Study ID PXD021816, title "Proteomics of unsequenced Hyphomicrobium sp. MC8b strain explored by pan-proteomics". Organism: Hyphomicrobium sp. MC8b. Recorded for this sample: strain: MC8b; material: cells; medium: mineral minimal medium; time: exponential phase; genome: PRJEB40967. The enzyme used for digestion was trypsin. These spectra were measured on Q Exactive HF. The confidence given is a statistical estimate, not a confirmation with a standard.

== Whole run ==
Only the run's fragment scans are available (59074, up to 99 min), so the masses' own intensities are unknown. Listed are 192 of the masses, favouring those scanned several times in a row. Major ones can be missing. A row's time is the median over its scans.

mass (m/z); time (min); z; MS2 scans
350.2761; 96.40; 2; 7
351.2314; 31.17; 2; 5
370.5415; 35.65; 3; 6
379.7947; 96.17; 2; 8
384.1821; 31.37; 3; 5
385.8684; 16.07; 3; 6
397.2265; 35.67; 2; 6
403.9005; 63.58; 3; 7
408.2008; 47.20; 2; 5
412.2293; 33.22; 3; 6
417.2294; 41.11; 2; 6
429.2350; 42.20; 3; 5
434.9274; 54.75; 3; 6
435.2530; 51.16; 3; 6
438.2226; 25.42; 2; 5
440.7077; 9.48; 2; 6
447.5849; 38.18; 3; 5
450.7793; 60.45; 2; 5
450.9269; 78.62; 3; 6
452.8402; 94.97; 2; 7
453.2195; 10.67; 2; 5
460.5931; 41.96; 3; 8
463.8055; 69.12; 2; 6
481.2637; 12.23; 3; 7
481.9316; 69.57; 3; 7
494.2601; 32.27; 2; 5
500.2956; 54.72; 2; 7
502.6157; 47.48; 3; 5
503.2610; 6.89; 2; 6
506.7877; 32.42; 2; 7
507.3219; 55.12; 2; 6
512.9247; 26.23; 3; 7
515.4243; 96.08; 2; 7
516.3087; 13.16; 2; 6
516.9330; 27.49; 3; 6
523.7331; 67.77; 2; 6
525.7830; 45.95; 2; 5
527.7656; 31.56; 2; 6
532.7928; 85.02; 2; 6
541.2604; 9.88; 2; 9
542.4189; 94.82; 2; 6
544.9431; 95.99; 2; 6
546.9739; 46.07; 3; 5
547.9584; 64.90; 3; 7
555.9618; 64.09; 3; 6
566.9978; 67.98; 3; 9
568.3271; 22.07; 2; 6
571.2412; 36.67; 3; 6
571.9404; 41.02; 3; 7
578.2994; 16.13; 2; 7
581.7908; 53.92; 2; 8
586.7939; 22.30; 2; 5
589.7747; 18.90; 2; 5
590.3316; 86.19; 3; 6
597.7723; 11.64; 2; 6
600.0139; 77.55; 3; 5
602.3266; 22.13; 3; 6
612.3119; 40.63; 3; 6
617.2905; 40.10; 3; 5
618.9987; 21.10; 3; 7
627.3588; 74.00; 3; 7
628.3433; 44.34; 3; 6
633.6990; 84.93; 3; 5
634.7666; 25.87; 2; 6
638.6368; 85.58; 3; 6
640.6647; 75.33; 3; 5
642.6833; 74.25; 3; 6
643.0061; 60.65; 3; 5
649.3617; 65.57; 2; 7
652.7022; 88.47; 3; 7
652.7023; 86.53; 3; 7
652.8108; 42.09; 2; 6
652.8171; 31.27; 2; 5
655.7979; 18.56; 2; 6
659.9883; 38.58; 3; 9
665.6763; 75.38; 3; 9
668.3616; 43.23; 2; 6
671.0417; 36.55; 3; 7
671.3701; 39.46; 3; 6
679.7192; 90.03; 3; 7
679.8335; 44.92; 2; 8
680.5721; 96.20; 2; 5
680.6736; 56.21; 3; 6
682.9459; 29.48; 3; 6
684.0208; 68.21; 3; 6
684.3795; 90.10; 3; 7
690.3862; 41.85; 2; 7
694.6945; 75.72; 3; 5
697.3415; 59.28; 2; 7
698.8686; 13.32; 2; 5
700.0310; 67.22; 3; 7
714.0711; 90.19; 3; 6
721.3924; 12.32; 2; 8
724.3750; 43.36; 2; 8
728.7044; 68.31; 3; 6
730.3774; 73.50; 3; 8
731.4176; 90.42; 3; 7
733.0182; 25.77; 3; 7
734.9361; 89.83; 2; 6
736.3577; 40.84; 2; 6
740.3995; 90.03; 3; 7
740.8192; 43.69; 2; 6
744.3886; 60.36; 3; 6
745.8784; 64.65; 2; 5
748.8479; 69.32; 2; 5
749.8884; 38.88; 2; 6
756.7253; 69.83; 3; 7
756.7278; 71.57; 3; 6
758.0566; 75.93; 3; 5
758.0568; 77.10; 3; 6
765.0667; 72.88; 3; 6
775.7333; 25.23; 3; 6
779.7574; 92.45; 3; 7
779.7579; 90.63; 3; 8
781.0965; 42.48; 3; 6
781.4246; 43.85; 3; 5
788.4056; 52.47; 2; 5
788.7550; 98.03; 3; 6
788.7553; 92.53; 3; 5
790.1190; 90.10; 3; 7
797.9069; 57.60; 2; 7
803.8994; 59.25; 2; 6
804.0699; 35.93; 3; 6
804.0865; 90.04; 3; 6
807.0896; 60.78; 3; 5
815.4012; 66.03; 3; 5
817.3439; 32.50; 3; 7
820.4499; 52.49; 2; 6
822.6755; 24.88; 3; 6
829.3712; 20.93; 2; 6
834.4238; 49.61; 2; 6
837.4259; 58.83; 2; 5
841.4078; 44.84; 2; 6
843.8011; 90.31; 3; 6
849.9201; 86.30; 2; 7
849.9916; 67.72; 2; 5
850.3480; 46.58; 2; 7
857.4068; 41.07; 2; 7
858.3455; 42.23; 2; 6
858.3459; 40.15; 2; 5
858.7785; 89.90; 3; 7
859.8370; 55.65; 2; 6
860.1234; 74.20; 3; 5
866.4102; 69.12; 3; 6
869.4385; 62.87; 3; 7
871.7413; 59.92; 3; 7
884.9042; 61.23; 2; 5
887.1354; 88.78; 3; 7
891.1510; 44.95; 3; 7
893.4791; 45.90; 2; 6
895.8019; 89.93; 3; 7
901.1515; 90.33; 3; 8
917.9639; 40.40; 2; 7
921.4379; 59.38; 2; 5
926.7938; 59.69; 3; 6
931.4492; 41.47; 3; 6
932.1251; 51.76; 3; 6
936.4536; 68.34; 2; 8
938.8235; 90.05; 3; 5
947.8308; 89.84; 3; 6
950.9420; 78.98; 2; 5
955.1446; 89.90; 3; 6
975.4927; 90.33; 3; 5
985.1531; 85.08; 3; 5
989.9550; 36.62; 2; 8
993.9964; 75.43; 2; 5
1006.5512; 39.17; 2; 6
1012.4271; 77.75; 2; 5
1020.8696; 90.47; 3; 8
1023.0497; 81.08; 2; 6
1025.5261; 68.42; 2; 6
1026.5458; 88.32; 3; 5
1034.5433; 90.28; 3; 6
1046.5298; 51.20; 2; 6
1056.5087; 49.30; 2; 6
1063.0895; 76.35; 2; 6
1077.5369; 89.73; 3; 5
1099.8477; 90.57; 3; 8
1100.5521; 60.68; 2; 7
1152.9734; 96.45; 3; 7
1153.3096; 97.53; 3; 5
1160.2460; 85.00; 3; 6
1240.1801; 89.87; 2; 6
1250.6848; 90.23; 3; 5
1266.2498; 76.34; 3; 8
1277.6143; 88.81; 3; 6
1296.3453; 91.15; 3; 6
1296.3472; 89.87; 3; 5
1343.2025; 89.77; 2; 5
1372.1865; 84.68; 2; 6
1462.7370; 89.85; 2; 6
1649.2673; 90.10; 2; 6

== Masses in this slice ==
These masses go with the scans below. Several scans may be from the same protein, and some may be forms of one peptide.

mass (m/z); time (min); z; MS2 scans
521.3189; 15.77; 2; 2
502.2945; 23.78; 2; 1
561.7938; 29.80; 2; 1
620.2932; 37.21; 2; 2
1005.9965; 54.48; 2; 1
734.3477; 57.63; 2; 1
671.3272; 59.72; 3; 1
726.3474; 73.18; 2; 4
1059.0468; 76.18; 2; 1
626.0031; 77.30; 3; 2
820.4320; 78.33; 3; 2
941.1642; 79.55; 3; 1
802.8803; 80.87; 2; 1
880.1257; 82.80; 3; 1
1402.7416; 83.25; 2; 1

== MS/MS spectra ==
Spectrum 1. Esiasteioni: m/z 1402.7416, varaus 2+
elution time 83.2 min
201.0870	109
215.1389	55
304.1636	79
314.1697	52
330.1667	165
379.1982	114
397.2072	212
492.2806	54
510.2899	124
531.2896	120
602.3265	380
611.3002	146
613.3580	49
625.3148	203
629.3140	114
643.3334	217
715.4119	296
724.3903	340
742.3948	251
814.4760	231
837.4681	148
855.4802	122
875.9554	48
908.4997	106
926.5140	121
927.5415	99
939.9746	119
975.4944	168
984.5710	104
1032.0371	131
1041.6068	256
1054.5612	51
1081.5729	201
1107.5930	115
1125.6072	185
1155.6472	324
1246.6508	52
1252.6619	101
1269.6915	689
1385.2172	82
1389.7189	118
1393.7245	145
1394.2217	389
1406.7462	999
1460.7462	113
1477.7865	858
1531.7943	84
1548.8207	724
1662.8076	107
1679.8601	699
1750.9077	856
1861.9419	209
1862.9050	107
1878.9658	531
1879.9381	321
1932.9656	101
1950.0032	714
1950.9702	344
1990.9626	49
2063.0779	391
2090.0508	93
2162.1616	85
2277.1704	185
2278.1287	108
Possible sequences: {"EALTLDVLAQAMAAHNNGGIVIAQVER": "near certain, 99%"}
Source protein: Propionate CoA-transferase (SAMN04488557_2737, A0A1I7NQ60, Hyphomicrobium facile)
Ion assignments:
201.09  b2
215.14  int. LT
304.16  y2
314.17  b3
330.17  int. TLD
397.21  b4-H2O
510.29  b5-H2O
531.29  y4
602.33  y5
625.31  b6-H2O
643.33  b6
715.41  y6
724.39  b7-H2O
742.39  b7
814.48  y7
837.47  b8-H2O
855.48  b8
875.96  y17^2+
908.50  b9-H2O
926.51  b9
939.97  y18^2+
975.49  y19^2+
984.57  y9
1032.04  y20^2+
1041.61  y10
1054.56  b10
1081.57  y21^2+
1107.59  b11-H2O
1125.61  b11
1155.65  y11
1252.66  y12-NH3
1269.69  y12
1389.72  y13-NH3
1393.72  p-H2O^2+
1394.22  p-NH3^2+
1406.75  y13
1460.75  y14-NH3
1477.79  y14
1531.79  y15-NH3
1548.82  y15
1662.81  y16-NH3
1679.86  y16
1750.91  y17
1861.94  y18-NH3
1878.97  y18
1932.97  y19-NH3
1950.00  y19
1990.96  b20
2063.08  y20
2090.05  b21
2162.16  y21
2277.17  y22

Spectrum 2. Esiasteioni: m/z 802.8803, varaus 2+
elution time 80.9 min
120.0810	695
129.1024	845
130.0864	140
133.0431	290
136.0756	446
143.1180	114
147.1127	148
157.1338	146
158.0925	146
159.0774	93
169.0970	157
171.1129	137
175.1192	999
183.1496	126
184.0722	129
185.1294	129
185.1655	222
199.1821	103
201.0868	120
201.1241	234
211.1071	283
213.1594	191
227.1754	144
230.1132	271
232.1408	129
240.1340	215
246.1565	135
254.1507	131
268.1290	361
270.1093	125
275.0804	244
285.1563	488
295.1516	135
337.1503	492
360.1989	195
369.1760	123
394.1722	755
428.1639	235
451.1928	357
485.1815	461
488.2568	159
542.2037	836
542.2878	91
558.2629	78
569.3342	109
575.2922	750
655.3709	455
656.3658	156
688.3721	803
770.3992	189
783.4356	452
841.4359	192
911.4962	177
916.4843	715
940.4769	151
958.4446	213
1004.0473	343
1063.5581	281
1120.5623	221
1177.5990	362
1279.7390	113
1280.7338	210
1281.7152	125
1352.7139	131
Possible sequences: {"LN(-nh3)GC(cam)GGFIDISQNAR": "likely, 75%", "something else": "long shot, 25%"}
Source protein: Propionate CoA-transferase (SAMN04488557_2737, A0A1I7NQ60, Hyphomicrobium facile), if the peptide is right
Ion assignments:
120.08  F immonium
133.04  C(cam) immonium
158.09  y1-NH3
175.12  y1
201.12  int. IS
211.11  b2
240.13  a3
246.16  y2
268.13  b3
275.08  int. GC(cam)G
360.20  y3
428.16  b4
485.18  b5
488.26  y4
542.20  b6
558.26  y5-NH3
575.29  y5
688.37  y6
916.48  y8
1063.56  y9
1120.56  y10
1177.60  y11

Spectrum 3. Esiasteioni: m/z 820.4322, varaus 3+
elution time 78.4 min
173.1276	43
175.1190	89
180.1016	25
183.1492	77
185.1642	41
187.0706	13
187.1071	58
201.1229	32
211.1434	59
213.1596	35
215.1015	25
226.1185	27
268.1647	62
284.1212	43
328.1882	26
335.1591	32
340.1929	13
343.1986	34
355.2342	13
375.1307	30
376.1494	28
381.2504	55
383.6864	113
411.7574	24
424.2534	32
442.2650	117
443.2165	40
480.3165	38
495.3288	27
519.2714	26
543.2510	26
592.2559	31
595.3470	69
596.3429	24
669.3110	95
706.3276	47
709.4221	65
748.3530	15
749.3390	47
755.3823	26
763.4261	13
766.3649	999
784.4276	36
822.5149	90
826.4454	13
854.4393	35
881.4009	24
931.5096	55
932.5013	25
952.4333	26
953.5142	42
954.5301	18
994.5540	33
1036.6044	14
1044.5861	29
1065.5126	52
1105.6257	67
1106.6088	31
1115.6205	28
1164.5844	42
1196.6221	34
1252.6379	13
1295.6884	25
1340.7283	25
Possible sequences: none found

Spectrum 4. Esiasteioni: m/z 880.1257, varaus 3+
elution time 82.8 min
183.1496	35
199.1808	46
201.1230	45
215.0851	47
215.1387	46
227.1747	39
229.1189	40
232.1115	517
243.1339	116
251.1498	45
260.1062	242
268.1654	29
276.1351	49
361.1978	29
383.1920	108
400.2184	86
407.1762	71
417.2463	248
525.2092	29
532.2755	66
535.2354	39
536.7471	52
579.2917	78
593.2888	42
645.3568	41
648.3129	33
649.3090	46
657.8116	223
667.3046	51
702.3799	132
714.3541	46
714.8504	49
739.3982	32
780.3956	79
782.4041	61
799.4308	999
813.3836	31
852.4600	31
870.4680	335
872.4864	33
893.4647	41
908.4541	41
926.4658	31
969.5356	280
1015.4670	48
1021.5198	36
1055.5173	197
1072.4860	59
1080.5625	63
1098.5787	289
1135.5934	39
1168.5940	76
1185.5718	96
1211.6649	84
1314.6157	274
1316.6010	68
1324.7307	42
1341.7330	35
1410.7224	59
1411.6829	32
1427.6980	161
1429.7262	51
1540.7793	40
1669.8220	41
Possible sequences: unknown

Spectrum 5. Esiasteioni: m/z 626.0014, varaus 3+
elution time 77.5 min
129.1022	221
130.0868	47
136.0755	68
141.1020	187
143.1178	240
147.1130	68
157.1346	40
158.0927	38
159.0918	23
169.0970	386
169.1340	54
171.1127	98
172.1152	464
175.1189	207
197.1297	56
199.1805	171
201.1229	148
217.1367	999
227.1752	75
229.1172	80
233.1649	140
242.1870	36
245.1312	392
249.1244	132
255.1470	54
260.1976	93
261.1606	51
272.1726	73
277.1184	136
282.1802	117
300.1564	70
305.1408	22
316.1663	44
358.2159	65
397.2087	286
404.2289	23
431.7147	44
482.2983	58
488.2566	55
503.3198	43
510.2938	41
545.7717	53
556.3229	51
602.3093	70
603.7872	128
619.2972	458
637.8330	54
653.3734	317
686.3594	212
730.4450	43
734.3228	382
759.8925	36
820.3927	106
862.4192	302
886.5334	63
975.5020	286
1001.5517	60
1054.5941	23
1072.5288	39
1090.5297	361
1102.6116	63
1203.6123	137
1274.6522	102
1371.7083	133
Possible sequences: {"IFVNQP(ox)M(ox)DLLADLLNK": "long shot, 25%", "IFVNQP(ox)M(ox)DLLADLNLK": "long shot, 5%", "something else": "likely, 70%"}
Source protein: Propionate CoA-transferase (SAMN04488557_2737, A0A1I7NQ60, Hyphomicrobium facile), if the peptide is right
Ion assignments (best match):
129.10  y1-H2O
130.09  y1-NH3
147.11  y1
233.16  a2
261.16  b2
637.83  y11^2+
862.42  b7
1072.53  b9-H2O
1090.53  b9
1203.61  b10
1274.65  b11

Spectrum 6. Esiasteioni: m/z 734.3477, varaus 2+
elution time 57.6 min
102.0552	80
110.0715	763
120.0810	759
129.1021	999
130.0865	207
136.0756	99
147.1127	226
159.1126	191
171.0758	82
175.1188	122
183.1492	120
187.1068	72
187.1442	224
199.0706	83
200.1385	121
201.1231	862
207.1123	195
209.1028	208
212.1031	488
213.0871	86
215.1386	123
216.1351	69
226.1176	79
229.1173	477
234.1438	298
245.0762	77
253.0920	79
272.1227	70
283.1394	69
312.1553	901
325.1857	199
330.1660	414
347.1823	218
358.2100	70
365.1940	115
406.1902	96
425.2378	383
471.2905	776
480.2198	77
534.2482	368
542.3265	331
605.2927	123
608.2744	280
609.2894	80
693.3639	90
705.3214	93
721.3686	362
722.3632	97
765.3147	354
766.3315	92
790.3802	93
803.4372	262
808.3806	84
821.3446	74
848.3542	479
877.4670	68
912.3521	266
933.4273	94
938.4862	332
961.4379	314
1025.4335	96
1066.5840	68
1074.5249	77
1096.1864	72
Possible sequences: {"DLTLIM(ox)C(cam)AGAGDSK": "near certain, 99%"}
Source protein: Propionate CoA-transferase (SAMN04488557_2737, A0A1I7NQ60, Hyphomicrobium facile)
Ion assignments:
129.10  y1-H2O
130.09  y1-NH3
147.11  y1
201.12  a2
216.14  y2-H2O
229.12  b2
234.14  y2
312.16  b3-H2O
330.17  b3
406.19  y4
425.24  b4-H2O
534.25  y6
605.29  y7
765.31  y8
848.35  y9-CH4SO
912.35  y9
961.44  y10-CH4SO
1025.43  y10
1074.52  y11-CH4SO

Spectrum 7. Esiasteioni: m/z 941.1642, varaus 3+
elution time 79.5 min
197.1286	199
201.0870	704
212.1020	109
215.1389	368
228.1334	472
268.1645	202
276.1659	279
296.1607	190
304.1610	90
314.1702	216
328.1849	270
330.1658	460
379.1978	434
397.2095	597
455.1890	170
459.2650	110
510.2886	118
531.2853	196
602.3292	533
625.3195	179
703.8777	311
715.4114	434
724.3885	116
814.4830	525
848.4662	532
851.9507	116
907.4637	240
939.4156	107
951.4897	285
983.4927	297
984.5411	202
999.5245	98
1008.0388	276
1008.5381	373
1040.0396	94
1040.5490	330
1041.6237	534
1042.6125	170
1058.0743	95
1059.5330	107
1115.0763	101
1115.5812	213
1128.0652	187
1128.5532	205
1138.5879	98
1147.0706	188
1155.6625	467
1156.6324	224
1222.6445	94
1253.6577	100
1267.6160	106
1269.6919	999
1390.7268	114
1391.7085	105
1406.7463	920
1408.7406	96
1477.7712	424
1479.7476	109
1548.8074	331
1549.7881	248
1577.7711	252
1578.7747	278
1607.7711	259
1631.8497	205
Possible sequences: {"EALTLDVLAQAM(ox)AAHNNGGIVIAQVER as its M+1 isotope": "near certain, 99%"}
Source protein: Propionate CoA-transferase (SAMN04488557_2737, A0A1I7NQ60, Hyphomicrobium facile)
Ion assignments:
197.13  int. LT-H2O
201.09  b2
215.14  int. LT
228.13  int. QV
296.16  b3-H2O
304.16  y2
314.17  b3
328.18  int. LDV
330.17  int. TLD
397.21  b4-H2O
510.29  b5-H2O
531.29  y4
602.33  y5
625.32  b6-H2O
703.88  y13^2+
715.41  y6
724.39  b7-H2O
814.48  y7
983.49  y19^2+
1008.04  y20-CH4SO^2+
1008.54  y20-CH4SO^2+ iso1
1040.04  y20^2+
1040.55  y20^2+ iso1
1041.62  y10
1138.59  y22-NH3^2+
1147.07  y22^2+
1155.66  y11
1269.69  y12
1406.75  y13
1477.77  y14
1548.81  y15
1631.85  y16-CH4SO

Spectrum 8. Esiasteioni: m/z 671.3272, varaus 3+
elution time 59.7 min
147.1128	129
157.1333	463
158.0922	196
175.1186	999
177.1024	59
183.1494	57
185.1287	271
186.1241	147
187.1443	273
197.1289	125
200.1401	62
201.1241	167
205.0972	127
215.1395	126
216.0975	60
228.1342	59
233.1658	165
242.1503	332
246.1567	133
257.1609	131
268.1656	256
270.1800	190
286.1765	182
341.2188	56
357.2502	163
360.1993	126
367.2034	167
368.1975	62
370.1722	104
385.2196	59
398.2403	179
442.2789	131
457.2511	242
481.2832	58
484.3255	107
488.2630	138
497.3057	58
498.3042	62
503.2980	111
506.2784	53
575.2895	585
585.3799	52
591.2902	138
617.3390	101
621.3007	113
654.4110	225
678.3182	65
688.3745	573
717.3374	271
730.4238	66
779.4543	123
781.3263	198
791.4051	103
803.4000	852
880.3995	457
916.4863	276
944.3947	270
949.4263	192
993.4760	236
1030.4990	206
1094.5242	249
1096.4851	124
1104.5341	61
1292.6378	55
Possible sequences: {"FGGKLN(deam)GC(cam)GGFIDISQNAR": "very likely, 90%"}
Source protein: Propionate CoA-transferase (SAMN04488557_2737, A0A1I7NQ60, Hyphomicrobium facile)
Ion assignments:
158.09  y1-NH3
175.12  y1
177.10  a2
205.10  b2
246.16  y2
360.20  y3
488.26  y4
503.30  b5
575.29  y5
688.37  y6
803.40  y7
916.49  y8
949.43  b10
1096.49  b11

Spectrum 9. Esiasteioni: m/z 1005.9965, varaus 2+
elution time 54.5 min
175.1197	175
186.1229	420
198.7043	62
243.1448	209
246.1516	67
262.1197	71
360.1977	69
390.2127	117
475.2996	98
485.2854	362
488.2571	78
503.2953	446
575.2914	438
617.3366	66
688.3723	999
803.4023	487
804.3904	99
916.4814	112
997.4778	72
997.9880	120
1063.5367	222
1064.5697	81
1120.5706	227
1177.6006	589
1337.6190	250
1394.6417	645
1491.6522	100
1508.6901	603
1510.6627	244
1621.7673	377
Relative to scan 8, the neutral mass is about 0.98 Da lighter. Shared peaks include scan 8's y1, y2, y3, y4, y5, y6, y7 and y8.
Possible sequences: {"FGGKLNGC(cam)GGFIDISQNAR": "near certain, 99%"}
Source protein: Propionate CoA-transferase (SAMN04488557_2737, A0A1I7NQ60, Hyphomicrobium facile)
Ion assignments:
175.12  y1
186.12  int. GK
243.14  int. GGK
246.15  y2
262.12  b3
360.20  y3
390.21  b4
475.30  a5
485.29  b5-H2O
488.26  y4
503.30  b5
575.29  y5
617.34  b6
688.37  y6
803.40  y7
916.48  y8
997.48  p-NH3^2+
997.99  p-NH3^2+ iso1
1063.54  y9
1120.57  y10
1177.60  y11
1337.62  y12
1394.64  y13
1491.65  y14-NH3
1508.69  y14
1621.77  y15

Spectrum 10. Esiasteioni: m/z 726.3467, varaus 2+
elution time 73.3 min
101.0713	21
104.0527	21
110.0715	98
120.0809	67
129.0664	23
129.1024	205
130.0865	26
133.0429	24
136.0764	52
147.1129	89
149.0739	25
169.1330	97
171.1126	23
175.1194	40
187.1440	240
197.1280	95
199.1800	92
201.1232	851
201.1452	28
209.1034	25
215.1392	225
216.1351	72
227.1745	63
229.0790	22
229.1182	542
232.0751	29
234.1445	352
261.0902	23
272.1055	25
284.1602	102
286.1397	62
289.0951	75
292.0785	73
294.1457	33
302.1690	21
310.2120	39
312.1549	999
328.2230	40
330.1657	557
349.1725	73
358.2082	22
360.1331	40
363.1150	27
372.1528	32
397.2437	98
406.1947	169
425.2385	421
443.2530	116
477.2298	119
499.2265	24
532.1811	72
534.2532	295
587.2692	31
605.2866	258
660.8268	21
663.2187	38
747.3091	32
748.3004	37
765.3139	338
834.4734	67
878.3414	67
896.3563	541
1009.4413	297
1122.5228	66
Compared with scan 6, this peptide measures about 16.00 Da lighter. Recurring here: that scan's b2, b3, y1, y2, y4, y6, y7 and y8. Moved by the same mass: scan 6's y9 to 896.36, y10 to 1009.44.
Possible sequences: {"DLTLIMC(cam)AGAGDSK": "near certain, 99%"}
Source protein: Propionate CoA-transferase (SAMN04488557_2737, A0A1I7NQ60, Hyphomicrobium facile)
Ion assignments:
101.07  int. AG-CO
104.05  M immonium
129.07  int. AG
129.10  y1-H2O
130.09  y1-NH3
133.04  C(cam) immonium
147.11  y1
187.14  int. LT-CO
197.13  int. LT-H2O
199.18  int. LI-CO
201.12  a2
215.14  int. LT
216.14  y2-H2O
227.17  int. LI
229.12  b2
232.08  int. C(cam)A
234.14  y2
289.10  int. C(cam)AG
292.08  int. MC(cam)
294.15  y7-H2O^2+
302.17  a3
310.21  int. LTL-H2O
312.15  b3-H2O
328.22  int. LTL
330.17  b3
349.17  y3
360.13  int. C(cam)AGA
363.12  int. MC(cam)A
406.19  y4
425.24  b4-H2O
443.25  b4
477.23  y5
534.25  y6
587.27  y7-H2O
605.29  y7
747.31  y8-H2O
748.30  y8-NH3
765.31  y8
878.34  y9-H2O
896.36  y9
1009.44  y10
1122.52  y11

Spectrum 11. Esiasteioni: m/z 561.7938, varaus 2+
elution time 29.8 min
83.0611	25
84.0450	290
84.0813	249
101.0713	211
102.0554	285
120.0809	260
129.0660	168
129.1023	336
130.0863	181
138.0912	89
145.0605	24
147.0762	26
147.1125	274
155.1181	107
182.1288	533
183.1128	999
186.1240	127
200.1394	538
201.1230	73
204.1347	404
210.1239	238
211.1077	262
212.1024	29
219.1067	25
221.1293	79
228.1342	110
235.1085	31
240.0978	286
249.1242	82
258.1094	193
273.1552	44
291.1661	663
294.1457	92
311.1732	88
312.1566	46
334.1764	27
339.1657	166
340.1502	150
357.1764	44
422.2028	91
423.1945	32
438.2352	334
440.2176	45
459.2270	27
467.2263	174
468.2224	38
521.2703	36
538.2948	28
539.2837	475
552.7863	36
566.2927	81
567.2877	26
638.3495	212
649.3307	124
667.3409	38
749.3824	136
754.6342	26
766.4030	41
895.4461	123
Possible sequences: {"QVEQVTFSGK": "near certain, 99%"}
Source protein: a variant or close relative of Propionate CoA-transferase (SAMN04488557_2737, A0A1I7NQ60, Hyphomicrobium facile)
Ion assignments:
84.05  E-H2O immonium
84.08  K-NH3 immonium
101.07  a1
102.06  E immonium
120.08  F immonium
129.10  y1-H2O
130.09  y1-NH3
145.06  int. SG
147.11  y1
183.11  int. VT-H2O
186.12  y2-H2O
200.14  a2
201.12  int. VT
204.13  y2
210.12  b2-H2O
211.11  b2-NH3
221.13  int. TF-CO
228.13  b2
235.11  int. FS
240.10  int. EQ-H2O
249.12  int. TF
258.11  int. EQ
273.16  y3-H2O
291.17  y3
339.17  b3-H2O
340.15  b3-NH3
357.18  b3
438.24  y4
467.23  b4-H2O
521.27  y5-H2O
539.28  y5
552.79  p-H2O^2+
566.29  b5-H2O
638.35  y6
667.34  b6-H2O
749.38  y7-NH3
766.40  y7
895.45  y8

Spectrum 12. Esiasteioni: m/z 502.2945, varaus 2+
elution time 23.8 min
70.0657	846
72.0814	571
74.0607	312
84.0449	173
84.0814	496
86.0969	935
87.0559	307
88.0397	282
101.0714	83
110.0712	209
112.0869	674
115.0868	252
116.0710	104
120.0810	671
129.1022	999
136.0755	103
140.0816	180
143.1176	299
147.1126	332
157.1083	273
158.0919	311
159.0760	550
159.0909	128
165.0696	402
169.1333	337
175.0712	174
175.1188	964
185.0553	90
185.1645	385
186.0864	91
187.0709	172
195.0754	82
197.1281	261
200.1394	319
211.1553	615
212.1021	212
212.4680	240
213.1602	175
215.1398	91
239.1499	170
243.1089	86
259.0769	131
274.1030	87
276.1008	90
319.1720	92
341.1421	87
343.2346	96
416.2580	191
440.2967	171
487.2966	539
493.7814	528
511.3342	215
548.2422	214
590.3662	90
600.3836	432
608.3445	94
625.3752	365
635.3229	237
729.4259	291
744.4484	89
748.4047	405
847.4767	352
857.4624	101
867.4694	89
Possible sequences: {"RVIAANFGR": "near certain, 99%"}
Source protein: Propionate CoA-transferase (SAMN04488557_2737, A0A1I7NQ60, Hyphomicrobium facile)
Ion assignments:
72.08  V immonium
86.10  L/I immonium
87.06  N immonium
112.09  R-NH3 immonium
120.08  F immonium
157.11  y1-H2O
158.09  y1-NH3
175.12  y1
239.15  b2-NH3
440.30  b4
493.78  p-NH3^2+
511.33  b5
608.34  b6-NH3
625.38  b6
635.32  y6
748.40  y7
847.48  y8
Probable second peptide in the scan: M(ox)QEIAAAVR, 2+, precursor 502.76. Ions: b2 276.10, y4 416.26, y5 487.30, y6 600.38, y7 729.43

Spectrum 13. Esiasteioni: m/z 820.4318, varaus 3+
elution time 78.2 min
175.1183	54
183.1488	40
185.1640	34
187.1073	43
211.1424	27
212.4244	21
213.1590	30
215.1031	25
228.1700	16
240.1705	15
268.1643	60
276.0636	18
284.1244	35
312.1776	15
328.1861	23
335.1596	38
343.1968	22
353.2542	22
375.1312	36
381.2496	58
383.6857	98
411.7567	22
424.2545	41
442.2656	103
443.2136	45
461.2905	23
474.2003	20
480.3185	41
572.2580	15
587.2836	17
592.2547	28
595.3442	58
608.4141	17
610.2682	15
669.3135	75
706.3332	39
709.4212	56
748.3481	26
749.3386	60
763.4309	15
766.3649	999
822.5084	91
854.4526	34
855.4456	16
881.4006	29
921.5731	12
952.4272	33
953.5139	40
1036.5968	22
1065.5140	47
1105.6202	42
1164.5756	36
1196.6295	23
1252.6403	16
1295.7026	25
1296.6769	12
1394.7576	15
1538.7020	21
Possible sequences: unknown

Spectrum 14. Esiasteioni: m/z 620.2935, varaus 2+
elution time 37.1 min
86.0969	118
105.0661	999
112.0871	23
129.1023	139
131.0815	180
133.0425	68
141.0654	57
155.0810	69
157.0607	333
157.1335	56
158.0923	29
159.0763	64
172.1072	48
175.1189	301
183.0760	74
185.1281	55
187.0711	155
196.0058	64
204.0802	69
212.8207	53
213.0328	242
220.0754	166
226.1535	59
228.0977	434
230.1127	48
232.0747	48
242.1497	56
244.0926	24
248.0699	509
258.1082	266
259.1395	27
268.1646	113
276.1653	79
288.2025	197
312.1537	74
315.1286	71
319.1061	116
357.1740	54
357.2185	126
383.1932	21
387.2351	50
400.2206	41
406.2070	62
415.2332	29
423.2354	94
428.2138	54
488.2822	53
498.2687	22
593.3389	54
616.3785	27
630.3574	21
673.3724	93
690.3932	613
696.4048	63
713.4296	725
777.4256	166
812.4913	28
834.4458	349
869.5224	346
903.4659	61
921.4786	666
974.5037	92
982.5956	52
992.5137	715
Possible sequences: {"SC(cam)ASGSPGLFTR": "near certain, 99%"}
Source protein: Propionate CoA-transferase (SAMN04488557_2737, A0A1I7NQ60, Hyphomicrobium facile)
Ion assignments:
86.10  L/I immonium
112.09  R-NH3 immonium
131.08  int. AS-CO
133.04  C(cam) immonium
141.07  int. AS-H2O
155.08  int. PG
158.09  y1-NH3
159.08  int. AS
175.12  y1
204.08  int. C(cam)A-CO
220.08  a2
232.07  int. C(cam)A
248.07  b2
259.14  y2-NH3
268.16  int. PGL
276.17  y2
319.11  b3
406.21  y3-NH3
415.23  int. PGLF
423.24  y3
593.34  y5
673.37  y6-NH3
690.39  y6
777.43  y7
834.45  y8
903.47  y9-H2O
921.48  y9
974.50  y10-H2O
992.51  y10

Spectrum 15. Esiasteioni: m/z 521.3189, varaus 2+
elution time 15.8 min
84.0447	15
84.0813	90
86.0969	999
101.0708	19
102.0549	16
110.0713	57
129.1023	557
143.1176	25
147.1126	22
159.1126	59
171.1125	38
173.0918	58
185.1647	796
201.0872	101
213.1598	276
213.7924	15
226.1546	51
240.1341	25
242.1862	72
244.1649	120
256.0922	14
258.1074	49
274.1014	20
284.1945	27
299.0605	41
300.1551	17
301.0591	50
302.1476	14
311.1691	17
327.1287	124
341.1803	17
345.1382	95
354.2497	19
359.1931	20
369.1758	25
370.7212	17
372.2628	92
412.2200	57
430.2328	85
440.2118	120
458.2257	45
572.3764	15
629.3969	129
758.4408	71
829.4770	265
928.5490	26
Possible sequences: {"IVAEGSIKPK": "near certain, 99%"}
Source protein: Propionate CoA-transferase (SAMN04488557_2737, A0A1I7NQ60, Hyphomicrobium facile)
Ion assignments:
84.04  E-H2O immonium
84.08  K-NH3 immonium
86.10  L/I immonium
102.05  E immonium
129.10  y1-H2O
143.12  int. VA-CO
147.11  y1
171.11  int. VA
173.09  int. AE-CO
185.16  a2
201.09  int. AE
213.16  b2
226.15  y2-H2O
242.19  int. IK
244.16  y2
256.09  int. EGS-H2O
258.11  int. AEG
274.10  int. EGS
284.19  b3
300.16  int. VAE
345.14  int. AEGS
354.25  y3-H2O
370.72  y7-H2O^2+
372.26  y3
572.38  y5
629.40  y6
758.44  y7
829.48  y8
928.55  y9

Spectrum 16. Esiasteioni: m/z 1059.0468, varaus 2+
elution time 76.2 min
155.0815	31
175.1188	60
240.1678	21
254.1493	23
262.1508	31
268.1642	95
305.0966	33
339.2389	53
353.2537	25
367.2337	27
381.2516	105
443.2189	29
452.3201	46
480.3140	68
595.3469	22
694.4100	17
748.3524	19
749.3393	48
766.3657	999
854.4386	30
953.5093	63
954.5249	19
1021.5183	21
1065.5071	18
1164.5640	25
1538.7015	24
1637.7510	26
Possible sequences: unidentified

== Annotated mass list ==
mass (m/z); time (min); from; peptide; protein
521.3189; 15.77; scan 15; IVAEGSIKPK; Propionate CoA-transferase (A0A1I7NQ60)
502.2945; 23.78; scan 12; RVIAANFGR; Propionate CoA-transferase (A0A1I7NQ60)
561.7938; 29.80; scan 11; QVEQVTFSGK; a variant or close relative of Propionate CoA-transferase (A0A1I7NQ60)
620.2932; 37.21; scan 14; SC(cam)ASGSPGLFTR; Propionate CoA-transferase (A0A1I7NQ60)
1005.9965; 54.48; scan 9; FGGKLNGC(cam)GGFIDISQNAR; Propionate CoA-transferase (A0A1I7NQ60)
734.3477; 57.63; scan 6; DLTLIM(ox)C(cam)AGAGDSK; Propionate CoA-transferase (A0A1I7NQ60)
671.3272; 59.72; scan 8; FGGKLN(deam)GC(cam)GGFIDISQNAR; Propionate CoA-transferase (A0A1I7NQ60)
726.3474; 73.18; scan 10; DLTLIMC(cam)AGAGDSK; Propionate CoA-transferase (A0A1I7NQ60)
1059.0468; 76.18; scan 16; unlabelled; -
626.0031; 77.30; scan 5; IFVNQP(ox)M(ox)DLLADLLNK (only a guess); Propionate CoA-transferase (A0A1I7NQ60), if the peptide is right
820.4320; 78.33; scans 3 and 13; unlabelled; -
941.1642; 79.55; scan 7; EALTLDVLAQAM(ox)AAHNNGGIVIAQVER as its M+1 isotope; Propionate CoA-transferase (A0A1I7NQ60)
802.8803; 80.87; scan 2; LN(-nh3)GC(cam)GGFIDISQNAR (uncertain); Propionate CoA-transferase (A0A1I7NQ60), if the peptide is right
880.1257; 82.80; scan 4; unlabelled; -
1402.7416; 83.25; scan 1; EALTLDVLAQAMAAHNNGGIVIAQVER; Propionate CoA-transferase (A0A1I7NQ60)

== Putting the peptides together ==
- Scans 1, 6, 7, 8, 9, 10, 11, 12, 14 and 15: 7 peptides of Propionate CoA-transferase (SAMN04488557_2737, A0A1I7NQ60, Hyphomicrobium facile) or of its close relatives. Scans 2 and 5 may belong here too.